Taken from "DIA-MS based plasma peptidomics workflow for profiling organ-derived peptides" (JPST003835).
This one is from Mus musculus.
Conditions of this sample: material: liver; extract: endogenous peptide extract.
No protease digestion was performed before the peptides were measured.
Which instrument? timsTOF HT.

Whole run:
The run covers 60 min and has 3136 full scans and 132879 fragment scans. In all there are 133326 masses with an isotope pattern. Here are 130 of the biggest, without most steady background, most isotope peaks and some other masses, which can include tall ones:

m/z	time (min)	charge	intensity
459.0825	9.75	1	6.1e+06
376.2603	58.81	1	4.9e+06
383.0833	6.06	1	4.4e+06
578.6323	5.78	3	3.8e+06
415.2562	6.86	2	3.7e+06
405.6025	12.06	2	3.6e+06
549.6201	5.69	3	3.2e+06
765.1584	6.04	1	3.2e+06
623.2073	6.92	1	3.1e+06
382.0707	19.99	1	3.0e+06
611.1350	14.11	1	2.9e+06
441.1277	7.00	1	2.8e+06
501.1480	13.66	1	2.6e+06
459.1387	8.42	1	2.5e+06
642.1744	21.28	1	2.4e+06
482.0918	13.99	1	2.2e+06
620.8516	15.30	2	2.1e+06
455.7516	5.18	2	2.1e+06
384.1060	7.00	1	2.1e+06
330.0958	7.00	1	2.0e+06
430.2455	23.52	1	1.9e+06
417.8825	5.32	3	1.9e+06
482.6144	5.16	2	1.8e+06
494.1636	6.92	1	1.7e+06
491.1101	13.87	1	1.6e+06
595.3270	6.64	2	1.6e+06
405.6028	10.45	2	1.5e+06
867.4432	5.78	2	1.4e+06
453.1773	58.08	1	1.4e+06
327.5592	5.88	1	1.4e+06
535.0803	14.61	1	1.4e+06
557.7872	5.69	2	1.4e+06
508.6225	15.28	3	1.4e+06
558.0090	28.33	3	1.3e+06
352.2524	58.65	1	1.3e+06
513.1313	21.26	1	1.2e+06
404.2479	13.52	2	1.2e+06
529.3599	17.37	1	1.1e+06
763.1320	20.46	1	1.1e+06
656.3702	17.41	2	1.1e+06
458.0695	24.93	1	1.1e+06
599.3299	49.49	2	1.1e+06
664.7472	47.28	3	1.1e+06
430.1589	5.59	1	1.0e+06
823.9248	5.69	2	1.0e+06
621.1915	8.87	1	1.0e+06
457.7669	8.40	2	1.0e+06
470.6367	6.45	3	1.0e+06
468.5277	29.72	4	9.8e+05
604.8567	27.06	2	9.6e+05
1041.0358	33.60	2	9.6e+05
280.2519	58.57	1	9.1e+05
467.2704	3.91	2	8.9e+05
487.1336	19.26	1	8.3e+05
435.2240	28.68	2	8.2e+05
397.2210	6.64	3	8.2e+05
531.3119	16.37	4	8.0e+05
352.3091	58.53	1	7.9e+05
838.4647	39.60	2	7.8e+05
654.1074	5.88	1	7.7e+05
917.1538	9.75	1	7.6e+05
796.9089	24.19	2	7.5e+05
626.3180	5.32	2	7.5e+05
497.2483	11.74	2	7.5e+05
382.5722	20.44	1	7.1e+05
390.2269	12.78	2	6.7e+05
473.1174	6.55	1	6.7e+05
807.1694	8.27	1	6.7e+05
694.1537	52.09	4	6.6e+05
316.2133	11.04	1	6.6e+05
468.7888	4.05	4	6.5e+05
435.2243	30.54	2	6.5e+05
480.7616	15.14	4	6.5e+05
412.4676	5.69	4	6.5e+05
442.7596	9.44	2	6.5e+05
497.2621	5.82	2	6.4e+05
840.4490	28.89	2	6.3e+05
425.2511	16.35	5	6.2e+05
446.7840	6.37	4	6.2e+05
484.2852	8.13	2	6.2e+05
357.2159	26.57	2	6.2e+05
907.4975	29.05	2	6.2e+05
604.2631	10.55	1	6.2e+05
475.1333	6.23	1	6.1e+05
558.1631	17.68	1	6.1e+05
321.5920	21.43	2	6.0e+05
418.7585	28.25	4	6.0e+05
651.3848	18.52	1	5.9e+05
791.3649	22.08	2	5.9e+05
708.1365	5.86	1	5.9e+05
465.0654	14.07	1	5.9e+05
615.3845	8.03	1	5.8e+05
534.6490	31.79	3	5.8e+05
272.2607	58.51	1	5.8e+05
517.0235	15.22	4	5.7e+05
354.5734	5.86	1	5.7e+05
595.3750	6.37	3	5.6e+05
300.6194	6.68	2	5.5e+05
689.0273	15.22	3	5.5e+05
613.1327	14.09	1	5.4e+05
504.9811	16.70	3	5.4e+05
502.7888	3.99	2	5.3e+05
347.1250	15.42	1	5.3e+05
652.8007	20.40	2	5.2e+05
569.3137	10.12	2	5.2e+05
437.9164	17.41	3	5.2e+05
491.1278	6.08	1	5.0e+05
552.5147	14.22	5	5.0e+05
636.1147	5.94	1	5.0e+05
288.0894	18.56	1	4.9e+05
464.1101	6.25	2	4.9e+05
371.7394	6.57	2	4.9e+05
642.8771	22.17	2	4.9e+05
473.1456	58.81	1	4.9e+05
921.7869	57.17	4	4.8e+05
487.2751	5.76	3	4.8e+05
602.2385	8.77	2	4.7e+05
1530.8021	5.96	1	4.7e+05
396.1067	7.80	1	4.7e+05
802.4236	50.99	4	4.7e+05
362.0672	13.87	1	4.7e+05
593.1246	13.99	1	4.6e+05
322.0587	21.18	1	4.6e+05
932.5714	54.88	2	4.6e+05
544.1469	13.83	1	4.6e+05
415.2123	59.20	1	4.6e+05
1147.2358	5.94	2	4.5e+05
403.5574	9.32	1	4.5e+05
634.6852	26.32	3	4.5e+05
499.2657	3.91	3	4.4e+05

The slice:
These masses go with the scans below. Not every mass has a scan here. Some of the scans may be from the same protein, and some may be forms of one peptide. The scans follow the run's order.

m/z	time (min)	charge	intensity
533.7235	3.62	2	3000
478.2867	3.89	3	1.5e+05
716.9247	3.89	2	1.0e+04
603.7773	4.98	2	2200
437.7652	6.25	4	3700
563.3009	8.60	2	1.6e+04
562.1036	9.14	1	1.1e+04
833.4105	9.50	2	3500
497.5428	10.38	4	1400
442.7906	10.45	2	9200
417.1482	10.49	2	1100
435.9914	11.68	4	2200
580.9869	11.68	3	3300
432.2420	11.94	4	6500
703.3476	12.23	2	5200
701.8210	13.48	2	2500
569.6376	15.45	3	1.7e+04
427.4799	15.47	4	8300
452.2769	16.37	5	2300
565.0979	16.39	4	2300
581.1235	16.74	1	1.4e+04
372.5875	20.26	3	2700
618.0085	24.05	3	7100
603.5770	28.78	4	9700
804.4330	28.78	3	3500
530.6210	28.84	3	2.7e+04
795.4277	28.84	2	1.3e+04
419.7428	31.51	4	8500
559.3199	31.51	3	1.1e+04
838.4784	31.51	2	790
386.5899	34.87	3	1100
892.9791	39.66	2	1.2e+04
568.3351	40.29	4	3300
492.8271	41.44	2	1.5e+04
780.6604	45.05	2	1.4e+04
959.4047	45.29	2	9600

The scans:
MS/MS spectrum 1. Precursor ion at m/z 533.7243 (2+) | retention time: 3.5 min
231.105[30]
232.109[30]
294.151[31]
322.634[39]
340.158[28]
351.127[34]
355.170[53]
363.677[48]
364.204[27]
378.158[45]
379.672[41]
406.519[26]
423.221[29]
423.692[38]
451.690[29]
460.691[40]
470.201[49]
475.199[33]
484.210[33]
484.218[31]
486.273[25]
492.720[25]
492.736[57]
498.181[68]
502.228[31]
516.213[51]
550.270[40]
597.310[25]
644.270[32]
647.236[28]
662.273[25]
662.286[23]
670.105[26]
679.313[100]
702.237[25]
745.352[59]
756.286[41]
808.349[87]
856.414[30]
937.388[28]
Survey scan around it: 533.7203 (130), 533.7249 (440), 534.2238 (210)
Top candidate: EEEEQQM[Oxidation]K
Conf.: very high
Protein: Proline dehydrogenase 1, mitochondrial (Prodh, Q9WU79)
Identified fragments:
231.105[30] ?
232.109[30] ?
294.151[31] y2
322.634[39] ?
340.158[28] y5++
351.127[34] ?
355.170[53] ?
363.677[48] ?
364.204[27] ?
378.158[45] ?
379.672[41] ?
406.519[26] ?
423.221[29] ?
423.692[38] ?
451.690[29] ?
460.691[40] y7-NH3++
470.201[49] ?
475.199[33] ?
484.210[33] ?
484.218[31] ?
486.273[25] ?
492.720[25] ?
492.736[57] ?
498.181[68] ?
502.228[31] ?
516.213[51] ?
550.270[40] y4
597.310[25] ?
644.270[32] ?
647.236[28] ?
662.273[25] ?
662.286[23] y5-NH3
670.105[26] ?
679.313[100] y5
702.237[25] ?
745.352[59] ?
756.286[41] ?
808.349[87] y6
856.414[30] ?
937.388[28] y7

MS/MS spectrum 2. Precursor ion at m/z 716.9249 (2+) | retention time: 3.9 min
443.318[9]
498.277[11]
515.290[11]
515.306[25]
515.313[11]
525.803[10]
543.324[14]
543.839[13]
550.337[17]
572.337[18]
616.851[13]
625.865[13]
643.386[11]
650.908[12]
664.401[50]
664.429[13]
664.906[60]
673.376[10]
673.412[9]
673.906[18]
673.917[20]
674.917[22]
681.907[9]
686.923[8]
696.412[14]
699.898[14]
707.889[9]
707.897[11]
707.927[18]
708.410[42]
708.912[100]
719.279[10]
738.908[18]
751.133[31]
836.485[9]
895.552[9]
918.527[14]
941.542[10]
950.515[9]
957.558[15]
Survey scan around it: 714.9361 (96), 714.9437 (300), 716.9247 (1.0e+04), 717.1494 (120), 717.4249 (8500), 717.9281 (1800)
Top candidate: ALYKGKKERPRS
Conf.: high
Protein: Small ribosomal subunit protein uS12 (Rps23, P62267)
Identified fragments:
443.318[9] ?
498.277[11] y4-NH3
515.290[11] b5-H2O
515.306[25] y4
515.313[11] ?
525.803[10] ?
543.324[14] y9++
543.839[13] ?
550.337[17] ?
572.337[18] ?
616.851[13] ?
625.865[13] ?
643.386[11] b6-H2O
650.908[12] ?
664.401[50] b11++
664.429[13] ?
664.906[60] b11++ 13C
673.376[10] ?
673.412[9] ?
673.906[18] ?
673.917[20] ?
674.917[22] ?
681.907[9] ?
686.923[8] ?
696.412[14] ?
699.898[14] ?
707.889[9] ?
707.897[11] ?
707.927[18] precursor-H2O++
708.410[42] precursor-NH3++
708.912[100] ?
719.279[10] ?
738.908[18] ?
751.133[31] ?
836.485[9] ?
895.552[9] ?
918.527[14] b8
941.542[10] ?
950.515[9] ?
957.558[15] y8

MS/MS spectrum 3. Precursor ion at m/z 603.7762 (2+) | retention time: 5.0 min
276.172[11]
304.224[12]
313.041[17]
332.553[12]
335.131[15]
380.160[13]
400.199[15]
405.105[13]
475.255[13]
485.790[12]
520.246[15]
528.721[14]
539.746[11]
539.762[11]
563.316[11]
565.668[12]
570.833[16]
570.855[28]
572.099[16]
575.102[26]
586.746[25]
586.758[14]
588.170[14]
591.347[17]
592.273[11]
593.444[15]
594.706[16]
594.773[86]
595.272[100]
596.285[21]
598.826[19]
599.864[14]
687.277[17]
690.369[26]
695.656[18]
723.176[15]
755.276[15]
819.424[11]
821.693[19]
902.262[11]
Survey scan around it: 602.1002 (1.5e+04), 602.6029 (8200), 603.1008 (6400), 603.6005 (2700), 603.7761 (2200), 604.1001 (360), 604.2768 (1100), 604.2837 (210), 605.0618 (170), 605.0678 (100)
Top candidate: EEEEQQMKR
Conf.: high
Protein: Proline dehydrogenase 1, mitochondrial (Prodh, Q9WU79)
Identified fragments:
276.172[11] ?
304.224[12] ?
313.041[17] ?
332.553[12] ?
335.131[15] ?
380.160[13] ?
400.199[15] ?
405.105[13] ?
475.255[13] ?
485.790[12] ?
520.246[15] ?
528.721[14] ?
539.746[11] ?
539.762[11] ?
563.316[11] ?
565.668[12] ?
570.833[16] ?
570.855[28] ?
572.099[16] ?
575.102[26] ?
586.746[25] ?
586.758[14] ?
588.170[14] ?
591.347[17] ?
592.273[11] ?
593.444[15] ?
594.706[16] ?
594.773[86] precursor-H2O++
595.272[100] precursor-NH3++
596.285[21] ?
598.826[19] ?
599.864[14] ?
687.277[17] ?
690.369[26] y5
695.656[18] ?
723.176[15] ?
755.276[15] b6-H2O
819.424[11] y6
821.693[19] ?
902.262[11] ?

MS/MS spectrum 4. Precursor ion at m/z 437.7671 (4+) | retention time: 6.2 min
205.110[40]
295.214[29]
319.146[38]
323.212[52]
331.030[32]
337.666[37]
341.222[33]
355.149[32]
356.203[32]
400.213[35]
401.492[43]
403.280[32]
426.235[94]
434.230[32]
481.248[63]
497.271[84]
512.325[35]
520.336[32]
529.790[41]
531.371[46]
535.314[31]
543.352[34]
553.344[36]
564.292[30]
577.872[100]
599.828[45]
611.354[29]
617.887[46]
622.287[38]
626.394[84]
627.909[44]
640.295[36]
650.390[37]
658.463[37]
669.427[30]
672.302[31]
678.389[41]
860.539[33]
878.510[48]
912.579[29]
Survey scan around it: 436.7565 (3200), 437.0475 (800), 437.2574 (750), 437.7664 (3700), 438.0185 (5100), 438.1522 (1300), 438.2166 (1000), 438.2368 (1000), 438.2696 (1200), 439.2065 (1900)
Top candidate: KEAPAPPKAEAKAKALK
Conf.: high
Protein: Large ribosomal subunit protein uL23 (Rpl23a, P62751)
Identified fragments:
205.110[40] b4-NH3++
295.214[29] ?
319.146[38] ?
323.212[52] ?
331.030[32] ?
337.666[37] ?
341.222[33] ?
355.149[32] ?
356.203[32] ?
400.213[35] ?
401.492[43] ?
403.280[32] ?
426.235[94] b4
434.230[32] ?
481.248[63] ?
497.271[84] b5
512.325[35] ?
520.336[32] y10-H2O++
529.790[41] ?
531.371[46] ?
535.314[31] ?
543.352[34] ?
553.344[36] ?
564.292[30] ?
577.872[100] y11++
599.828[45] ?
611.354[29] ?
617.887[46] ?
622.287[38] ?
626.394[84] y12++
627.909[44] ?
640.295[36] ?
650.390[37] ?
658.463[37] y6
669.427[30] ?
672.302[31] ?
678.389[41] ?
860.539[33] ?
878.510[48] ?
912.579[29] ?

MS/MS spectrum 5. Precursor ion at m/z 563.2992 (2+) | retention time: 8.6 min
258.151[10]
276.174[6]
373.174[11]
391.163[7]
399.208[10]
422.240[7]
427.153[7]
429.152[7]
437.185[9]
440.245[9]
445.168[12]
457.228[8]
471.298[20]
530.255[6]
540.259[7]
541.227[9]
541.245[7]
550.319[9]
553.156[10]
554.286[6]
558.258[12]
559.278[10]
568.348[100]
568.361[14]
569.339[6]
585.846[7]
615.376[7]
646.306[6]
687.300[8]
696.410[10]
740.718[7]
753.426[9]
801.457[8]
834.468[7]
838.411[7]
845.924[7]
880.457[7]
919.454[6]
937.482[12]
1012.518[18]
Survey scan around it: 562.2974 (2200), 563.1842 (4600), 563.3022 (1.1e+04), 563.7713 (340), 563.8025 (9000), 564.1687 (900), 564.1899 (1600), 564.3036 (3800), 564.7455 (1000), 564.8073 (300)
Top candidate: LGSDGQPPVQK
Conf.: very high
Protein: Major vault protein (Mvp, Q9EQK5)
Identified fragments:
258.151[10] b3
276.174[6] ?
373.174[11] b4
391.163[7] ?
399.208[10] ?
422.240[7] internal-QPPV
427.153[7] ?
429.152[7] ?
437.185[9] ?
440.245[9] ?
445.168[12] ?
457.228[8] ?
471.298[20] y4
530.255[6] ?
540.259[7] ?
541.227[9] b6-NH3
541.245[7] ?
550.319[9] ?
553.156[10] ?
554.286[6] ?
558.258[12] b6
559.278[10] ?
568.348[100] y5
568.361[14] ?
569.339[6] ?
585.846[7] ?
615.376[7] ?
646.306[6] ?
687.300[8] ?
696.410[10] y6
740.718[7] ?
753.426[9] y7
801.457[8] ?
834.468[7] ?
838.411[7] ?
845.924[7] ?
880.457[7] ?
919.454[6] ?
937.482[12] y9-H2O
1012.518[18] y10

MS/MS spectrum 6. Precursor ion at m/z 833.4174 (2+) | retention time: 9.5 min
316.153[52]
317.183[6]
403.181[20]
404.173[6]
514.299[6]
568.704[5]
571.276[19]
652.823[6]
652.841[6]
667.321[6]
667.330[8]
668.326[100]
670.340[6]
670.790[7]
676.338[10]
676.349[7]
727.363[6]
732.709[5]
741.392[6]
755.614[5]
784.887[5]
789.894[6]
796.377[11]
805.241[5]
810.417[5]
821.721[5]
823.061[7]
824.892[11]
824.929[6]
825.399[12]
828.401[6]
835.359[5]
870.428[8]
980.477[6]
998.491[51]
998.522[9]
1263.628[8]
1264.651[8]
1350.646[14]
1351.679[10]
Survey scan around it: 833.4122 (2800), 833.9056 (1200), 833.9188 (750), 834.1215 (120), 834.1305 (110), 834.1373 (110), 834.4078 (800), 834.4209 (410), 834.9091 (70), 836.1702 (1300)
Top candidate: STKPQAQEQPPASPEA
Conf.: high
Protein: Proline dehydrogenase 1, mitochondrial (Prodh, Q9WU79)
Identified fragments:
316.153[52] y3
317.183[6] b3
403.181[20] y4
404.173[6] ?
514.299[6] ?
568.704[5] ?
571.276[19] y6
652.823[6] ?
652.841[6] ?
667.321[6] b13-NH3++
667.330[8] ?
668.326[100] y7
670.340[6] ?
670.790[7] ?
676.338[10] ?
676.349[7] ?
727.363[6] ?
732.709[5] ?
741.392[6] b7
755.614[5] ?
784.887[5] ?
789.894[6] y15++
796.377[11] y8
805.241[5] ?
810.417[5] ?
821.721[5] ?
823.061[7] ?
824.892[11] precursor-NH3++
824.929[6] ?
825.399[12] precursor-NH3++ 13C
828.401[6] ?
835.359[5] ?
870.428[8] b8
980.477[6] b9-H2O
998.491[51] b9
998.522[9] ?
1263.628[8] b12
1264.651[8] ?
1350.646[14] b13
1351.679[10] ?

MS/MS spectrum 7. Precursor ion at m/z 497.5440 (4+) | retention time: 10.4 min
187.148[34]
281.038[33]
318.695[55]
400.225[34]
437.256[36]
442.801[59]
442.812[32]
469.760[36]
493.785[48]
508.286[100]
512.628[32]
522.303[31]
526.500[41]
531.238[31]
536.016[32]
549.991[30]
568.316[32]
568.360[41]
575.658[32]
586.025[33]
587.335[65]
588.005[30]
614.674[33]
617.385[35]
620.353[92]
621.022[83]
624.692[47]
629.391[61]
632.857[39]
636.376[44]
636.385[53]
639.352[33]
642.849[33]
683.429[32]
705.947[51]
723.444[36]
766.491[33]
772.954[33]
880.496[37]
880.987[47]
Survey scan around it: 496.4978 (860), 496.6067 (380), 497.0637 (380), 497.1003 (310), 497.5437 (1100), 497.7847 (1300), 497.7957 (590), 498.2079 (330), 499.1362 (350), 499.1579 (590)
Top candidate: KVNTLIRPDGEKKAYVR
Conf.: high
Protein: Large ribosomal subunit protein uL23 (Rpl23a, P62751)
Identified fragments:
187.148[34] ?
281.038[33] ?
318.695[55] y5++
400.225[34] ?
437.256[36] y3
442.801[59] ?
442.812[32] ?
469.760[36] ?
493.785[48] ?
508.286[100] y4
512.628[32] ?
522.303[31] ?
526.500[41] ?
531.238[31] ?
536.016[32] ?
549.991[30] ?
568.316[32] ?
568.360[41] ?
575.658[32] ?
586.025[33] ?
587.335[65] y15+++
588.005[30] ?
614.674[33] ?
617.385[35] ?
620.353[92] y16+++
621.022[83] ?
624.692[47] ?
629.391[61] ?
632.857[39] ?
636.376[44] ?
636.385[53] y5
639.352[33] ?
642.849[33] ?
683.429[32] ?
705.947[51] ?
723.444[36] ?
766.491[33] ?
772.954[33] y13++
880.496[37] y15++
880.987[47] ?

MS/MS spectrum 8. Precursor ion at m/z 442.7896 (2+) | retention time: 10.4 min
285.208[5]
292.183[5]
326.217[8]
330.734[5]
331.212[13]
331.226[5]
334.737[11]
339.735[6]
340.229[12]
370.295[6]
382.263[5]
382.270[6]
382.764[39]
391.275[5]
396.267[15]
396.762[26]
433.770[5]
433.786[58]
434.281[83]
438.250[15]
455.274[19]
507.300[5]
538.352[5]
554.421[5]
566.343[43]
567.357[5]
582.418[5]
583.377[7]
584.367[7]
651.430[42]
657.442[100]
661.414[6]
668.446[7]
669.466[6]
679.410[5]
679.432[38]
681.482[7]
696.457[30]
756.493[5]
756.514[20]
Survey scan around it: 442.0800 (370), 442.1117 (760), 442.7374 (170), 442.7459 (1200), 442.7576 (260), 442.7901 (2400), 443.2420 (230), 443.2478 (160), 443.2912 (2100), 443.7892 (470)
Top candidate: QVARKLLG
Conf.: very high
Protein: Proline dehydrogenase 1, mitochondrial (Prodh, Q9WU79)
Identified fragments:
285.208[5] ?
292.183[5] b5++
326.217[8] ?
330.734[5] ?
331.212[13] ?
331.226[5] ?
334.737[11] ?
339.735[6] ?
340.229[12] ?
370.295[6] ?
382.263[5] ?
382.270[6] ?
382.764[39] ?
391.275[5] ?
396.267[15] b7-H2O++
396.762[26] b7-NH3++
433.770[5] ?
433.786[58] precursor-H2O++
434.281[83] precursor-NH3++
438.250[15] b4-NH3
455.274[19] b4
507.300[5] ?
538.352[5] ?
554.421[5] ?
566.343[43] b5-NH3
567.357[5] ?
582.418[5] ?
583.377[7] b5
584.367[7] ?
651.430[42] ?
657.442[100] y6
661.414[6] ?
668.446[7] ?
669.466[6] ?
679.410[5] ?
679.432[38] b6-NH3
681.482[7] ?
696.457[30] b6
756.493[5] ?
756.514[20] y7

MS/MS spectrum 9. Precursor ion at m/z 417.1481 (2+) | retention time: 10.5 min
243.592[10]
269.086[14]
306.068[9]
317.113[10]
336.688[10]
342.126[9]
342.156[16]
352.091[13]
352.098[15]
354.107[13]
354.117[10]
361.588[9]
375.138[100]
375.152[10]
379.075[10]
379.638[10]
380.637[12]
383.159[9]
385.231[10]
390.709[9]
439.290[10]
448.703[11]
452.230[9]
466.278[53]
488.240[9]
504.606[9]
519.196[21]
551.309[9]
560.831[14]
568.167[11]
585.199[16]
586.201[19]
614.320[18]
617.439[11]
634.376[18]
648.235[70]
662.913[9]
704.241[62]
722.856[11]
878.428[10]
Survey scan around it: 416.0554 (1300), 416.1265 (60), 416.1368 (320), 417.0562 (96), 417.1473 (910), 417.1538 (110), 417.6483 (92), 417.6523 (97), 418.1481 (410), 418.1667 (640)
Top candidate: unknown

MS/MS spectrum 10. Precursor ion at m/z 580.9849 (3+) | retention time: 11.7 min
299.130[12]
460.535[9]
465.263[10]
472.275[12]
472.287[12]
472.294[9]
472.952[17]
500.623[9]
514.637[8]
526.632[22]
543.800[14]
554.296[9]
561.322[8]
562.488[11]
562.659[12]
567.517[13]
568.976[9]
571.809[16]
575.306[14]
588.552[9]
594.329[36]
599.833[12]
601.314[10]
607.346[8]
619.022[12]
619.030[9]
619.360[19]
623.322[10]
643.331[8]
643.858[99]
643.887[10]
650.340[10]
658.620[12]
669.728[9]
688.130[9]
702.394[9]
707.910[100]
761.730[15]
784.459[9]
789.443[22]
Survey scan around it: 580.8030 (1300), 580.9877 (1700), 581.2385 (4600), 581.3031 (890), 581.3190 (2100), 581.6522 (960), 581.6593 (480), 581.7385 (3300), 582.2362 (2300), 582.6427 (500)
Top candidate: YYKVDENGKISRLR
Conf.: high
Protein: Ubiquitin-ribosomal protein eS31 fusion protein (Rps27a, P62983)
Identified fragments:
299.130[12] ?
460.535[9] ?
465.263[10] ?
472.275[12] y12+++
472.287[12] ?
472.294[9] y8++
472.952[17] ?
500.623[9] ?
514.637[8] ?
526.632[22] y13+++
543.800[14] ?
554.296[9] b4
561.322[8] ?
562.488[11] ?
562.659[12] ?
567.517[13] ?
568.976[9] ?
571.809[16] ?
575.306[14] precursor-NH3+++
588.552[9] ?
594.329[36] y10++
599.833[12] ?
601.314[10] ?
607.346[8] ?
619.022[12] ?
619.030[9] ?
619.360[19] ?
623.322[10] ?
643.331[8] ?
643.858[99] y11++
643.887[10] ?
650.340[10] ?
658.620[12] ?
669.728[9] ?
688.130[9] ?
702.394[9] ?
707.910[100] y12++
761.730[15] ?
784.459[9] ?
789.443[22] y13++

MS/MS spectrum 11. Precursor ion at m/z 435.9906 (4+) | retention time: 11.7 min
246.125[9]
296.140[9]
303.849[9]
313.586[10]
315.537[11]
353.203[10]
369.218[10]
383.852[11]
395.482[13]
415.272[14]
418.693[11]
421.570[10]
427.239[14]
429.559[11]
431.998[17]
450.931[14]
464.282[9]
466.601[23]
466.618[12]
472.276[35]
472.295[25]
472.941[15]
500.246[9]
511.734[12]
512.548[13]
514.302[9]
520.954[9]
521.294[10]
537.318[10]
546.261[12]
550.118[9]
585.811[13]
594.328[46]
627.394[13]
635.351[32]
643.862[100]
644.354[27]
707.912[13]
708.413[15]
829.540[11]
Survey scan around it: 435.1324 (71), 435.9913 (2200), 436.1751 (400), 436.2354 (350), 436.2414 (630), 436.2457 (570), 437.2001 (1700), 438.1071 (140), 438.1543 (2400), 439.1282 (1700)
Same neutral mass as scan 10, in a different charge state and at about the same time. Recurring here: that scan's y8++, y10++, y11++, y12++ and y12+++.
Top candidate: YYKVDENGKISRLR
Conf.: high
Protein: Ubiquitin-ribosomal protein eS31 fusion protein (Rps27a, P62983)
Identified fragments:
246.125[9] ?
296.140[9] ?
303.849[9] ?
313.586[10] ?
315.537[11] ?
353.203[10] ?
369.218[10] ?
383.852[11] ?
395.482[13] ?
415.272[14] y7++
418.693[11] ?
421.570[10] ?
427.239[14] a3
429.559[11] ?
431.998[17] ?
450.931[14] ?
464.282[9] ?
466.601[23] ?
466.618[12] ?
472.276[35] y12+++
472.295[25] y8++
472.941[15] ?
500.246[9] ?
511.734[12] ?
512.548[13] ?
514.302[9] ?
520.954[9] ?
521.294[10] ?
537.318[10] ?
546.261[12] ?
550.118[9] ?
585.811[13] y10-NH3++
594.328[46] y10++
627.394[13] y5-NH3
635.351[32] y11-NH3++
643.862[100] y11++
644.354[27] ?
707.912[13] y12++
708.413[15] y12++ 13C
829.540[11] y7

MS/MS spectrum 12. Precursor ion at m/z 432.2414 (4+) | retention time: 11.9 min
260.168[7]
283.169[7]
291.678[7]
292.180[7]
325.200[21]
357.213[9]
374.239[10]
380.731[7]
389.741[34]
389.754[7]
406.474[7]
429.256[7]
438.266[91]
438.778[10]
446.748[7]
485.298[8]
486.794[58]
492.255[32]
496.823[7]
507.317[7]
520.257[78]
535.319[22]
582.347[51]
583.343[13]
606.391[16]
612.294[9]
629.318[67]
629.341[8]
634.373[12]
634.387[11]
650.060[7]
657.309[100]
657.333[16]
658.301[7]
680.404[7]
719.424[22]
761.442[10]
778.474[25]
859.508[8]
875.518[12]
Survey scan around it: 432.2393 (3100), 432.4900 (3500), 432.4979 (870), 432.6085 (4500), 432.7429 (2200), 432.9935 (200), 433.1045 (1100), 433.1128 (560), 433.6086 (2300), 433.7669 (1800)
Top candidate: RESFHPPPPVPPRGR
Conf.: very high
Protein: Phosphoinositide 3-kinase adapter protein 1 (Pik3ap1, Q9EQ32)
Identified fragments:
260.168[7] ?
283.169[7] y5-NH3++
291.678[7] y5++
292.180[7] ?
325.200[21] ?
357.213[9] y10+++
374.239[10] ?
380.731[7] ?
389.741[34] y7++
389.754[7] ?
406.474[7] ?
429.256[7] ?
438.266[91] y8++
438.778[10] ?
446.748[7] ?
485.298[8] y4
486.794[58] y9++
492.255[32] a4
496.823[7] ?
507.317[7] ?
520.257[78] b4
535.319[22] y10++
582.347[51] y5
583.343[13] ?
606.391[16] ?
612.294[9] ?
629.318[67] a5
629.341[8] ?
634.373[12] ?
634.387[11] ?
650.060[7] ?
657.309[100] b5
657.333[16] ?
658.301[7] ?
680.404[7] ?
719.424[22] ?
761.442[10] y7-NH3
778.474[25] y7
859.508[8] ?
875.518[12] y8

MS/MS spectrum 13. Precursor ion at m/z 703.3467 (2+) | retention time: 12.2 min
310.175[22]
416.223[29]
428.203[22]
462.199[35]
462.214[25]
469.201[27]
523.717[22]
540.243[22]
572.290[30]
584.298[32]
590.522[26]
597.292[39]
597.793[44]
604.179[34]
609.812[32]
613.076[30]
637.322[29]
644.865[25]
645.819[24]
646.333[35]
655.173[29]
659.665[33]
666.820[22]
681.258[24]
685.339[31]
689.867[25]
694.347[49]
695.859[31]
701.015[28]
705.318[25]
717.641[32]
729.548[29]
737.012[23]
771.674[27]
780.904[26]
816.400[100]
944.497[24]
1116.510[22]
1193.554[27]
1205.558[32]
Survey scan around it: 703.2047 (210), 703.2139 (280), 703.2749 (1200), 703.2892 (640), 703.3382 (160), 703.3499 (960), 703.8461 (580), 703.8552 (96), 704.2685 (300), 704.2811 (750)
Top candidate: STSWKTMRQSPP
Conf.: high
Protein: Ferroptosis suppressor protein 1 (Aifm2, Q8BUE4)
Identified fragments:
310.175[22] ?
416.223[29] ?
428.203[22] ?
462.199[35] b4
462.214[25] ?
469.201[27] ?
523.717[22] ?
540.243[22] ?
572.290[30] b5-H2O
584.298[32] ?
590.522[26] ?
597.292[39] b10++
597.793[44] b10++ 13C
604.179[34] ?
609.812[32] ?
613.076[30] ?
637.322[29] ?
644.865[25] ?
645.819[24] b11++
646.333[35] ?
655.173[29] ?
659.665[33] ?
666.820[22] ?
681.258[24] ?
685.339[31] ?
689.867[25] ?
694.347[49] precursor-H2O++
695.859[31] ?
701.015[28] ?
705.318[25] ?
717.641[32] ?
729.548[29] ?
737.012[23] ?
771.674[27] ?
780.904[26] ?
816.400[100] y7
944.497[24] y8
1116.510[22] ?
1193.554[27] b10
1205.558[32] ?

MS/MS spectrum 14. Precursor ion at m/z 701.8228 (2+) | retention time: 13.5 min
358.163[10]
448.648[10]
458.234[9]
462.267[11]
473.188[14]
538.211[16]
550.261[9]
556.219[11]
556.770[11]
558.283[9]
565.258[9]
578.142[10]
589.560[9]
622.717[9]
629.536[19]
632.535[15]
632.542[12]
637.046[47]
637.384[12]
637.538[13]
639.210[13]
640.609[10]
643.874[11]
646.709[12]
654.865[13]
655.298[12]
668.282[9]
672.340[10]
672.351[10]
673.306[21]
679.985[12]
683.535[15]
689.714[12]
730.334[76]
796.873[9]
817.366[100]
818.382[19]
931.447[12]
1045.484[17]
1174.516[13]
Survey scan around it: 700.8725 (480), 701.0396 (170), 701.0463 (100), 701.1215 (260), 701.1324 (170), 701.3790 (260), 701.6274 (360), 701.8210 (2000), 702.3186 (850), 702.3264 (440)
Top candidate: VEEDLSPEEAER
Conf.: high
Protein: Proline dehydrogenase 1, mitochondrial (Prodh, Q9WU79)
Identified fragments:
358.163[10] b3
448.648[10] ?
458.234[9] ?
462.267[11] ?
473.188[14] b4
538.211[16] ?
550.261[9] ?
556.219[11] ?
556.770[11] ?
558.283[9] ?
565.258[9] ?
578.142[10] ?
589.560[9] ?
622.717[9] ?
629.536[19] ?
632.535[15] ?
632.542[12] ?
637.046[47] ?
637.384[12] ?
637.538[13] ?
639.210[13] ?
640.609[10] ?
643.874[11] ?
646.709[12] ?
654.865[13] ?
655.298[12] b6-H2O
668.282[9] ?
672.340[10] ?
672.351[10] ?
673.306[21] b6
679.985[12] ?
683.535[15] ?
689.714[12] ?
730.334[76] y6
796.873[9] ?
817.366[100] y7
818.382[19] ?
931.447[12] ?
1045.484[17] y9
1174.516[13] y10

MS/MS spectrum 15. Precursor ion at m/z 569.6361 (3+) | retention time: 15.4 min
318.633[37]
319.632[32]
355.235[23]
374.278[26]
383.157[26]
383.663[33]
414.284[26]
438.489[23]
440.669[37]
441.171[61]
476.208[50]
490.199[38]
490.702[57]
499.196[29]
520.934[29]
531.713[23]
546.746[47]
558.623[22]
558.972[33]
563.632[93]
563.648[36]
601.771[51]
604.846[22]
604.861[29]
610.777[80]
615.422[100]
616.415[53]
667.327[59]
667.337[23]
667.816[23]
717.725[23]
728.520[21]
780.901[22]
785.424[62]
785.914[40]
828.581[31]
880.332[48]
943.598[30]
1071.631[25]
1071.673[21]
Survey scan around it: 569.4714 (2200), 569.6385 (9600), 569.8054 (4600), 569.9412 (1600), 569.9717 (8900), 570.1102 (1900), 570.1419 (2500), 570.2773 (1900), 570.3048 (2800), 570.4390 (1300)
Top candidate: HTMEHEDVIQIVKK
Conf.: very high
Protein: Developmentally-regulated GTP-binding protein 2 (Drg2, Q9QXB9)
Identified fragments:
318.633[37] b5++
319.632[32] ?
355.235[23] internal-IQI
374.278[26] y3
383.157[26] b6++
383.663[33] ?
414.284[26] ?
438.489[23] ?
440.669[37] b7++
441.171[61] ?
476.208[50] ?
490.199[38] b8++
490.702[57] ?
499.196[29] b4
520.934[29] ?
531.713[23] ?
546.746[47] b9++
558.623[22] ?
558.972[33] ?
563.632[93] precursor-H2O+++
563.648[36] ?
601.771[51] b10-H2O++
604.846[22] ?
604.861[29] y10++
610.777[80] b10++
615.422[100] y5
616.415[53] ?
667.327[59] b11++
667.337[23] ?
667.816[23] ?
717.725[23] ?
728.520[21] ?
780.901[22] b13++
785.424[62] y13++
785.914[40] ?
828.581[31] ?
880.332[48] b7
943.598[30] ?
1071.631[25] ?
1071.673[21] ?

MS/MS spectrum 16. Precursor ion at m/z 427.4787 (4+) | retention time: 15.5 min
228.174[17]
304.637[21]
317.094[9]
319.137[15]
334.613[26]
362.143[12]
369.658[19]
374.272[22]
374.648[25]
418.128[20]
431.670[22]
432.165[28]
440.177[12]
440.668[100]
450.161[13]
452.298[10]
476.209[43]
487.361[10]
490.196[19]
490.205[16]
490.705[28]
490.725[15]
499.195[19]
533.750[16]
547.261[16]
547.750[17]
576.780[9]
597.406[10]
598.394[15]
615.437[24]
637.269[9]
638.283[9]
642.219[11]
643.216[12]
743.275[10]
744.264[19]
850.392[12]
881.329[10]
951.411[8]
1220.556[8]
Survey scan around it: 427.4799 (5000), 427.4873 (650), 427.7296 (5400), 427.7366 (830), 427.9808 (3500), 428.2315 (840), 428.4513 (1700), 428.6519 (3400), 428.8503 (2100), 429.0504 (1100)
Same neutral mass as scan 15, at another charge and at about the same time. Shared peaks include that scan's b4, b7++, b8++ and y3.
Top candidate: HTMEHEDVIQIVKK
Conf.: high
Protein: Developmentally-regulated GTP-binding protein 2 (Drg2, Q9QXB9)
Identified fragments:
228.174[17] ?
304.637[21] ?
317.094[9] ?
319.137[15] ?
334.613[26] ?
362.143[12] ?
369.658[19] ?
374.272[22] y3
374.648[25] ?
418.128[20] ?
431.670[22] ?
432.165[28] ?
440.177[12] ?
440.668[100] b7++
450.161[13] ?
452.298[10] ?
476.209[43] ?
487.361[10] y4
490.196[19] ?
490.205[16] b8++
490.705[28] ?
490.725[15] ?
499.195[19] b4
533.750[16] ?
547.261[16] ?
547.750[17] ?
576.780[9] ?
597.406[10] ?
598.394[15] y5-NH3
615.437[24] ?
637.269[9] ?
638.283[9] ?
642.219[11] ?
643.216[12] ?
743.275[10] ?
744.264[19] ?
850.392[12] ?
881.329[10] ?
951.411[8] ?
1220.556[8] b10

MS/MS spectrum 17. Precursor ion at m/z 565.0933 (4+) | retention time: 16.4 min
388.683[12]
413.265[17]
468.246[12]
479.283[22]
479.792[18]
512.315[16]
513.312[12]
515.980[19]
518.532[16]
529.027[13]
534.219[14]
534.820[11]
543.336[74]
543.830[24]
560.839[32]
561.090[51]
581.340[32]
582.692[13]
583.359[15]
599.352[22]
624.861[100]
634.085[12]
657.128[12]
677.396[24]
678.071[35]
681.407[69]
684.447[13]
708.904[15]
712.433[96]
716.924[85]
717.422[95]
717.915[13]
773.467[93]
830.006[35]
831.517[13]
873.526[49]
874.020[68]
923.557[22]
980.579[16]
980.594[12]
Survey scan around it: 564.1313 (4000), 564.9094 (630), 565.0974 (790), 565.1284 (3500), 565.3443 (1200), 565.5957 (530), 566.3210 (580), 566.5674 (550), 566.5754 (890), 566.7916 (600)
Top candidate: KVANVSLLALYKGKKERPRS
Conf.: high
Protein: Small ribosomal subunit protein uS12 (Rps23, P62267)
Identified fragments:
388.683[12] ?
413.265[17] b8++
468.246[12] ?
479.283[22] y8++
479.792[18] ?
512.315[16] b5
513.312[12] ?
515.980[19] y13+++
518.532[16] ?
529.027[13] ?
534.219[14] ?
534.820[11] y9-NH3++
543.336[74] y9++
543.830[24] ?
560.839[32] precursor-NH3++++
561.090[51] precursor-NH3++++ 13C
581.340[32] b6-H2O
582.692[13] y15+++
583.359[15] ?
599.352[22] b6
624.861[100] y10++
634.085[12] ?
657.128[12] ?
677.396[24] y18+++
678.071[35] ?
681.407[69] y11++
684.447[13] ?
708.904[15] ?
712.433[96] b7
716.924[85] y12++
717.422[95] y12++ 13C
717.915[13] ?
773.467[93] y13++
830.006[35] y14++
831.517[13] ?
873.526[49] y15++
874.020[68] ?
923.557[22] ?
980.579[16] ?
980.594[12] ?

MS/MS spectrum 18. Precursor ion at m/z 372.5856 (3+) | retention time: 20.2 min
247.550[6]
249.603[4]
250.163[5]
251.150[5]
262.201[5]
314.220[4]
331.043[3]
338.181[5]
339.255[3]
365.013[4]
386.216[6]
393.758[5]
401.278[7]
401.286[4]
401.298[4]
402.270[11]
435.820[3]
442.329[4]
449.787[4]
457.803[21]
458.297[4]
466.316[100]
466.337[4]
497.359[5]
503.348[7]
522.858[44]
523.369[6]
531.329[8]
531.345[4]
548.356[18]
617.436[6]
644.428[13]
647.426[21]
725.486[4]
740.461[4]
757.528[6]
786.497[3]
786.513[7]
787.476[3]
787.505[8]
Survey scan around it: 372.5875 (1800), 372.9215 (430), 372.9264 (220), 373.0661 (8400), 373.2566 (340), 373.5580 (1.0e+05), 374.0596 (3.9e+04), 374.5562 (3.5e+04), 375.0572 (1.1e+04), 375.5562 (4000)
Top candidate: ALKRVFLLR
Conf.: very high
Protein: Proline dehydrogenase 1, mitochondrial (Prodh, Q9WU79)
Identified fragments:
247.550[6] ?
249.603[4] ?
250.163[5] ?
251.150[5] ?
262.201[5] ?
314.220[4] ?
331.043[3] ?
338.181[5] ?
339.255[3] ?
365.013[4] ?
386.216[6] ?
393.758[5] y6-NH3++
401.278[7] ?
401.286[4] y3
401.298[4] ?
402.270[11] y6++
435.820[3] ?
442.329[4] ?
449.787[4] ?
457.803[21] y7-NH3++
458.297[4] ?
466.316[100] y7++
466.337[4] ?
497.359[5] internal-LKRV
503.348[7] ?
522.858[44] y8++
523.369[6] ?
531.329[8] y4-NH3
531.345[4] internal-KRVF
548.356[18] y4
617.436[6] ?
644.428[13] ?
647.426[21] y5
725.486[4] ?
740.461[4] ?
757.528[6] ?
786.497[3] y6-NH3
786.513[7] ?
787.476[3] ?
787.505[8] ?

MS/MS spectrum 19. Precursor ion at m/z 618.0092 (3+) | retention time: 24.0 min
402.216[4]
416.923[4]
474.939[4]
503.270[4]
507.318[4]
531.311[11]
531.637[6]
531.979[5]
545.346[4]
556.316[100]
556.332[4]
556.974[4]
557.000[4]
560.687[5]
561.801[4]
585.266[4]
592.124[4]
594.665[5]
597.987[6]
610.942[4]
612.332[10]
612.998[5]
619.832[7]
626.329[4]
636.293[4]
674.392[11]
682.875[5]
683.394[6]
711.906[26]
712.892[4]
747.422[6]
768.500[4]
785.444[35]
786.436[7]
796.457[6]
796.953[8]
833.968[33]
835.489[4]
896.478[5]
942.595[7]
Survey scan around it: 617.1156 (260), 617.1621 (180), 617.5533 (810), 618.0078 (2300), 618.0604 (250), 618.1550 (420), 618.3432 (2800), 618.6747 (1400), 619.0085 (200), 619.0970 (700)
Top candidate: ANPFGGASHAKGIVLEKVG
Conf.: high
Protein: Small ribosomal subunit protein uS12 (Rps23, P62267)
Identified fragments:
402.216[4] ?
416.923[4] ?
474.939[4] ?
503.270[4] ?
507.318[4] y10++
531.311[11] ?
531.637[6] ?
531.979[5] ?
545.346[4] ?
556.316[100] y17+++
556.332[4] ?
556.974[4] ?
557.000[4] ?
560.687[5] ?
561.801[4] ?
585.266[4] ?
592.124[4] ?
594.665[5] ?
597.987[6] ?
610.942[4] ?
612.332[10] precursor-NH3+++
612.998[5] ?
619.832[7] ?
626.329[4] ?
636.293[4] ?
674.392[11] y14-H2O++
682.875[5] ?
683.394[6] y14++
711.906[26] y15++
712.892[4] ?
747.422[6] ?
768.500[4] ?
785.444[35] y16++
786.436[7] ?
796.457[6] ?
796.953[8] ?
833.968[33] y17++
835.489[4] ?
896.478[5] ?
942.595[7] y9

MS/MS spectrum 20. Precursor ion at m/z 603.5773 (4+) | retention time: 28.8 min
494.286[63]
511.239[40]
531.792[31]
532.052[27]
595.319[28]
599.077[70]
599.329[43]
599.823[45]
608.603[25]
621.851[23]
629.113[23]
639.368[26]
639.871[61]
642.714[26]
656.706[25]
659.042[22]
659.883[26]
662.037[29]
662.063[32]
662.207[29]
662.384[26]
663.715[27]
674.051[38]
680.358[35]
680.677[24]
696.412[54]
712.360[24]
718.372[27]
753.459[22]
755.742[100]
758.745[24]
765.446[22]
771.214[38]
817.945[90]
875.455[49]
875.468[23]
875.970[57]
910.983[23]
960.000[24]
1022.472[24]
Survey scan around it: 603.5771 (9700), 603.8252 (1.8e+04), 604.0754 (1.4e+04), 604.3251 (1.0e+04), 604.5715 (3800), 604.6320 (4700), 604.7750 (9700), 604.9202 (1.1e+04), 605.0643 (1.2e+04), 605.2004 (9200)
Top candidate: HRLSPADDELYQRTRISLLQ
Conf.: high
Protein: NADH dehydrogenase [ubiquinone] 1 alpha subcomplex assembly factor 3 (Ndufaf3, Q9JKL4)
Identified fragments:
494.286[63] b4
511.239[40] b9++
531.792[31] ?
532.052[27] ?
595.319[28] ?
599.077[70] precursor-H2O++++
599.329[43] precursor-NH3++++
599.823[45] ?
608.603[25] ?
621.851[23] ?
629.113[23] ?
639.368[26] y10++
639.871[61] ?
642.714[26] ?
656.706[25] ?
659.042[22] ?
659.883[26] ?
662.037[29] ?
662.063[32] ?
662.207[29] ?
662.384[26] b6
663.715[27] ?
674.051[38] ?
680.358[35] b17+++
680.677[24] ?
696.412[54] ?
712.360[24] ?
718.372[27] ?
753.459[22] ?
755.742[100] b19+++
758.745[24] y19+++
765.446[22] ?
771.214[38] ?
817.945[90] y13++
875.455[49] y14++
875.468[23] ?
875.970[57] ?
910.983[23] y15++
960.000[24] ?
1022.472[24] ?

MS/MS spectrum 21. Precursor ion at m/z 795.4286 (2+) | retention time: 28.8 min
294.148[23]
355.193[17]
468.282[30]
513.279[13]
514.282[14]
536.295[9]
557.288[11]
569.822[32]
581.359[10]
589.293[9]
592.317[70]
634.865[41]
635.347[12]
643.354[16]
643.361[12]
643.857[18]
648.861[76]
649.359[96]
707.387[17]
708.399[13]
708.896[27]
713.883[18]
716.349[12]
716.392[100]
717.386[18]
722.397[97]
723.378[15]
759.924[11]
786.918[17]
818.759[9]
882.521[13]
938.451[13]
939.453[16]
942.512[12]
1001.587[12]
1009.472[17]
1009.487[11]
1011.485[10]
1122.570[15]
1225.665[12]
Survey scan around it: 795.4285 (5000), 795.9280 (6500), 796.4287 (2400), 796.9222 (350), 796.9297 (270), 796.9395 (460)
Top candidate: ASPVLLAHHEQLFQ
Conf.: very high
Protein: Proline dehydrogenase 1, mitochondrial (Prodh, Q9WU79)
Identified fragments:
294.148[23] y2
355.193[17] b4
468.282[30] b5
513.279[13] ?
514.282[14] ?
536.295[9] ?
557.288[11] ?
569.822[32] ?
581.359[10] b6
589.293[9] ?
592.317[70] b11++
634.865[41] ?
635.347[12] ?
643.354[16] ?
643.361[12] ?
643.857[18] ?
648.861[76] b12++
649.359[96] b12++ 13C
707.387[17] y12-H2O++
708.399[13] ?
708.896[27] ?
713.883[18] b13-NH3++
716.349[12] ?
716.392[100] y12++
717.386[18] ?
722.397[97] b13++
723.378[15] ?
759.924[11] ?
786.918[17] precursor-NH3++
818.759[9] ?
882.521[13] ?
938.451[13] y7
939.453[16] ?
942.512[12] ?
1001.587[12] ?
1009.472[17] ?
1009.487[11] y8
1011.485[10] ?
1122.570[15] y9
1225.665[12] ?

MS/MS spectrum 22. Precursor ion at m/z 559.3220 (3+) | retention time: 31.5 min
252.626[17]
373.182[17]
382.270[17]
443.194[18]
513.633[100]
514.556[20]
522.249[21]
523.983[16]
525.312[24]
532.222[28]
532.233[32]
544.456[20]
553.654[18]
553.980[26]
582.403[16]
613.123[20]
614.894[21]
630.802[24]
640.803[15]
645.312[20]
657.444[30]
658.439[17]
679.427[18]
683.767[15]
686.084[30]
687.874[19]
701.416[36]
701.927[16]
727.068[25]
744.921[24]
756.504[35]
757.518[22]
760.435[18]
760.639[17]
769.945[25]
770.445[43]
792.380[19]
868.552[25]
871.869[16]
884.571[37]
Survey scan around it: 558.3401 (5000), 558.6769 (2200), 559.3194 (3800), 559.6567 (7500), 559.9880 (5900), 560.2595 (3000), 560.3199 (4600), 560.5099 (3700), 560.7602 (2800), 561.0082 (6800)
Compared with scan 8, the neutral mass is about 791.38 Da heavier. Shared peaks include scan 8's y6 and y7. Moved by the same mass, divided by the ion's charge: scan 8's b5++ to 687.874 (b11++ here).
Top candidate: HHEQLFQVARKLLG
Conf.: very high
Protein: Proline dehydrogenase 1, mitochondrial (Prodh, Q9WU79)
Identified fragments:
252.626[17] ?
373.182[17] ?
382.270[17] ?
443.194[18] ?
513.633[100] y13+++
514.556[20] ?
522.249[21] ?
523.983[16] ?
525.312[24] ?
532.222[28] b4
532.233[32] ?
544.456[20] ?
553.654[18] ?
553.980[26] ?
582.403[16] ?
613.123[20] ?
614.894[21] ?
630.802[24] ?
640.803[15] ?
645.312[20] b5
657.444[30] y6
658.439[17] ?
679.427[18] ?
683.767[15] ?
686.084[30] ?
687.874[19] b11++
701.416[36] y12++
701.927[16] ?
727.068[25] ?
744.921[24] ?
756.504[35] y7
757.518[22] ?
760.435[18] ?
760.639[17] ?
769.945[25] y13++
770.445[43] y13++ 13C
792.380[19] b6
868.552[25] ?
871.869[16] ?
884.571[37] y8

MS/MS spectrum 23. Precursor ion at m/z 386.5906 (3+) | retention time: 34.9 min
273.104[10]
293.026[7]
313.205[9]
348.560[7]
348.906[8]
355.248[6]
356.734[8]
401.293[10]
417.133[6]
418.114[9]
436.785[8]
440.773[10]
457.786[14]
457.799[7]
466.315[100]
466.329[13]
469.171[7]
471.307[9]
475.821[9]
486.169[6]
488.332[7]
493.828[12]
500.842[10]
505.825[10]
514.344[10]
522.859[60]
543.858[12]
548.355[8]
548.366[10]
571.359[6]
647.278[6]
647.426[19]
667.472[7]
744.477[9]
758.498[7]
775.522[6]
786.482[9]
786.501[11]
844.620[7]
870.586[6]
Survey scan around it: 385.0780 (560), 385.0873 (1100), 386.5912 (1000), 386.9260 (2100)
Compared with scan 18, this peptide measures about 42.01 Da heavier. Shared peaks include that scan's y3, y4, y5, y7++ and y8++.
Top candidate: [Acetyl]-ALKRVFLLR
Conf.: very high
Protein: Proline dehydrogenase 1, mitochondrial (Prodh, Q9WU79)
Identified fragments:
273.104[10] ?
293.026[7] ?
313.205[9] ?
348.560[7] ?
348.906[8] y8+++
355.248[6] ?
356.734[8] ?
401.293[10] y3
417.133[6] ?
418.114[9] ?
436.785[8] ?
440.773[10] ?
457.786[14] ?
457.799[7] y7-NH3++
466.315[100] y7++
466.329[13] ?
469.171[7] ?
471.307[9] ?
475.821[9] ?
486.169[6] ?
488.332[7] ?
493.828[12] ?
500.842[10] ?
505.825[10] ?
514.344[10] y8-NH3++
522.859[60] y8++
543.858[12] ?
548.355[8] y4
548.366[10] ?
571.359[6] ?
647.278[6] ?
647.426[19] y5
667.472[7] ?
744.477[9] ?
758.498[7] ?
775.522[6] ?
786.482[9] ?
786.501[11] y6-NH3
844.620[7] ?
870.586[6] ?

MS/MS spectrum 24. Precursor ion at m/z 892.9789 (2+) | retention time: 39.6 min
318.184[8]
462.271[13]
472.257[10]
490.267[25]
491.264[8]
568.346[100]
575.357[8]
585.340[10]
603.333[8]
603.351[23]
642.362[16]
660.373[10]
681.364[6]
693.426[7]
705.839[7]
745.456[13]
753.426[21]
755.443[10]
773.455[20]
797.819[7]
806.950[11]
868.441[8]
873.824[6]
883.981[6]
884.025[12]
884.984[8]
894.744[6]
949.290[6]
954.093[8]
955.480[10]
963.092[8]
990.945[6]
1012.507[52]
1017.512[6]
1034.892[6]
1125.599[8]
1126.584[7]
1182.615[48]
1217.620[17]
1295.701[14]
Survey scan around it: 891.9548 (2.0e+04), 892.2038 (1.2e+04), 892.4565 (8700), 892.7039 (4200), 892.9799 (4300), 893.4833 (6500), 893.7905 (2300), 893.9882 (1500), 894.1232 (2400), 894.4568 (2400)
Compared with scan 5, the neutral mass is about 659.36 Da heavier. Shared peaks include that scan's y5, y7 and y10. Moved by the same mass: that scan's b6 to 1217.620 (b13 here).
Top candidate: TAFGLLGLGSDGQPPVQK
Conf.: very high
Protein: Major vault protein (Mvp, Q9EQK5)
Identified fragments:
318.184[8] internal-FGL
462.271[13] a5
472.257[10] b5-H2O
490.267[25] b5
491.264[8] ?
568.346[100] y5
575.357[8] a6
585.340[10] b6-H2O
603.333[8] ?
603.351[23] b6
642.362[16] b7-H2O
660.373[10] b7
681.364[6] ?
693.426[7] ?
705.839[7] ?
745.456[13] ?
753.426[21] y7
755.443[10] b8-H2O
773.455[20] b8
797.819[7] ?
806.950[11] ?
868.441[8] ?
873.824[6] ?
883.981[6] precursor-H2O++
884.025[12] ?
884.984[8] ?
894.744[6] ?
949.290[6] ?
954.093[8] ?
955.480[10] y9
963.092[8] ?
990.945[6] ?
1012.507[52] y10
1017.512[6] ?
1034.892[6] ?
1125.599[8] y11
1126.584[7] ?
1182.615[48] y12
1217.620[17] b13
1295.701[14] y13

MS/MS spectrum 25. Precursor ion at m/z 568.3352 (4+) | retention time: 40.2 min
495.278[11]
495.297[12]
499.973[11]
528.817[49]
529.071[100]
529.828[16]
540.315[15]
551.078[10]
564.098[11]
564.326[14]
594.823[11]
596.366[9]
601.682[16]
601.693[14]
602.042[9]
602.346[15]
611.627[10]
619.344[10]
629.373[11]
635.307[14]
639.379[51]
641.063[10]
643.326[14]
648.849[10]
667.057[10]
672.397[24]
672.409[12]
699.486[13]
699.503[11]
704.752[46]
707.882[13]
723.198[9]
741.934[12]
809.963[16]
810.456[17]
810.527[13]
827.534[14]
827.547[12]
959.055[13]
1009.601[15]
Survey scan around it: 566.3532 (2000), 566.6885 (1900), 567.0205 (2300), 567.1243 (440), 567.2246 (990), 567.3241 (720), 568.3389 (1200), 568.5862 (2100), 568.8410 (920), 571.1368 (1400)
Top candidate: ASPVLLAHHEQLFQVARKLL
Conf.: high
Protein: Proline dehydrogenase 1, mitochondrial (Prodh, Q9WU79)
Identified fragments:
495.278[11] ?
495.297[12] ?
499.973[11] ?
528.817[49] y18++++
529.071[100] y18++++ 13C
529.828[16] ?
540.315[15] y13+++
551.078[10] ?
564.098[11] ?
564.326[14] ?
594.823[11] ?
596.366[9] ?
601.682[16] y15+++
601.693[14] ?
602.042[9] ?
602.346[15] ?
611.627[10] ?
619.344[10] ?
629.373[11] ?
635.307[14] ?
639.379[51] y16+++
641.063[10] ?
643.326[14] ?
648.849[10] b12++
667.057[10] ?
672.397[24] y17+++
672.409[12] ?
699.486[13] y6
699.503[11] ?
704.752[46] y18+++
707.882[13] ?
723.198[9] ?
741.934[12] ?
809.963[16] y13++
810.456[17] ?
810.527[13] y7-NH3
827.534[14] ?
827.547[12] y7
959.055[13] ?
1009.601[15] ?

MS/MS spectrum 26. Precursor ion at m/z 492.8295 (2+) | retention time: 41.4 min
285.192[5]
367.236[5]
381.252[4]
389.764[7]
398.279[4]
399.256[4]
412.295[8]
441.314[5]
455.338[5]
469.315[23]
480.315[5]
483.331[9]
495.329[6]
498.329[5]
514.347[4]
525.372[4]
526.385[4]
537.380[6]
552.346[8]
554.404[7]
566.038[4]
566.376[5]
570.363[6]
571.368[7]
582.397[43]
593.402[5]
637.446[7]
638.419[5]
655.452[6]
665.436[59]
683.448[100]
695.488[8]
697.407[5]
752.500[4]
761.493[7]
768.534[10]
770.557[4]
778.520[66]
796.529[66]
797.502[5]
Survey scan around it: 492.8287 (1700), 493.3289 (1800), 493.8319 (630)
Top candidate: GKLVALTLLG
Conf.: very high
Protein: Serum paraoxonase/lactonase 3 (Pon3, Q62087)
Identified fragments:
285.192[5] ?
367.236[5] ?
381.252[4] b4-NH3
389.764[7] b8-H2O++
398.279[4] b4
399.256[4] ?
412.295[8] internal-KLVA
441.314[5] ?
455.338[5] ?
469.315[23] b5
480.315[5] ?
483.331[9] ?
495.329[6] ?
498.329[5] y5-H2O
514.347[4] ?
525.372[4] ?
526.385[4] ?
537.380[6] ?
552.346[8] ?
554.404[7] a6
566.038[4] ?
566.376[5] ?
570.363[6] ?
571.368[7] ?
582.397[43] b6
593.402[5] ?
637.446[7] ?
638.419[5] ?
655.452[6] a7
665.436[59] b7-H2O
683.448[100] b7
695.488[8] ?
697.407[5] ?
752.500[4] ?
761.493[7] ?
768.534[10] a8
770.557[4] ?
778.520[66] b8-H2O
796.529[66] b8
797.502[5] ?

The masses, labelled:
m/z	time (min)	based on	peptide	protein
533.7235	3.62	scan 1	EEEEQQM[Oxidation]K	Prodh
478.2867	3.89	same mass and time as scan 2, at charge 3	ALYKGKKERPRS	Rps23
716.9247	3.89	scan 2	ALYKGKKERPRS	Rps23
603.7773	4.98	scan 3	EEEEQQMKR	Prodh
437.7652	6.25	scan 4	KEAPAPPKAEAKAKALK	Rpl23a
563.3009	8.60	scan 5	LGSDGQPPVQK	Mvp
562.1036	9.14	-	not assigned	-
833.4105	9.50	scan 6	STKPQAQEQPPASPEA	Prodh
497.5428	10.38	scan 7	KVNTLIRPDGEKKAYVR	Rpl23a
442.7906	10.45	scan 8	QVARKLLG	Prodh
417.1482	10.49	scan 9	not assigned	-
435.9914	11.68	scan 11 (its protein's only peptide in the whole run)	YYKVDENGKISRLR	Rps27a (rests on one peptide)
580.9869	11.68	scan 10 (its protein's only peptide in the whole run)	YYKVDENGKISRLR	Rps27a (rests on one peptide)
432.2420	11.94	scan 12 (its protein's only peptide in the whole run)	RESFHPPPPVPPRGR	Pik3ap1 (rests on one peptide)
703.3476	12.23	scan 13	STSWKTMRQSPP	Aifm2
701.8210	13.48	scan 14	VEEDLSPEEAER	Prodh
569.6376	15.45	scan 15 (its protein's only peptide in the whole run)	HTMEHEDVIQIVKK	Drg2 (rests on one peptide)
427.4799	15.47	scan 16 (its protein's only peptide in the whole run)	HTMEHEDVIQIVKK	Drg2 (rests on one peptide)
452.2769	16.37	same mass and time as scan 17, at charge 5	KVANVSLLALYKGKKERPRS	Rps23
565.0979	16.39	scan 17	KVANVSLLALYKGKKERPRS	Rps23
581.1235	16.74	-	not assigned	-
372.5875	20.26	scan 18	ALKRVFLLR	Prodh
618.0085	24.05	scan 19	ANPFGGASHAKGIVLEKVG	Rps23
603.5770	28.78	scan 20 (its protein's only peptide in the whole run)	HRLSPADDELYQRTRISLLQ	Ndufaf3 (rests on one peptide)
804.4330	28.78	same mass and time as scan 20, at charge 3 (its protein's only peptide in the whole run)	HRLSPADDELYQRTRISLLQ	Ndufaf3 (rests on one peptide)
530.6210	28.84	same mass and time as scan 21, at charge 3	ASPVLLAHHEQLFQ	Prodh
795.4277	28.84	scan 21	ASPVLLAHHEQLFQ	Prodh
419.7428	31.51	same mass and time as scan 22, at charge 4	HHEQLFQVARKLLG	Prodh
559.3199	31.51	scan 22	HHEQLFQVARKLLG	Prodh
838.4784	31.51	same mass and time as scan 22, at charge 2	HHEQLFQVARKLLG	Prodh
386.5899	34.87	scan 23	[Acetyl]-ALKRVFLLR	Prodh
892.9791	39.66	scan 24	TAFGLLGLGSDGQPPVQK	Mvp
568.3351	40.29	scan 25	ASPVLLAHHEQLFQVARKLL	Prodh
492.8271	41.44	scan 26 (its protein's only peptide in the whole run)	GKLVALTLLG	Pon3 (rests on one peptide)
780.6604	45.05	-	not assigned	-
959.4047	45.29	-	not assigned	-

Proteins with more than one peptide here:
- Scans 1, 3, 6, 8, 14, 18, 21, 22, 23 and 25: 9 peptides of Proline dehydrogenase 1, mitochondrial (Prodh, Q9WU79). These scans cover residues 2-10, 20-35, 80-100, 145-156 and 349-357 of its 599 residues.
- Scans 2, 17 and 19: 3 peptides of Small ribosomal subunit protein uS12 (Rps23, P62267). These scans cover residues 38-56 and 124-143 of its 143 residues.
- Scans 4 and 7: 2 peptides of Large ribosomal subunit protein uL23 (Rpl23a, P62751). These scans cover residues 7-23 and 123-139 of its 156 residues.
- Scans 5 and 24: 2 peptides of Major vault protein (Mvp, Q9EQK5). These scans cover residues 844-861 of its 861 residues.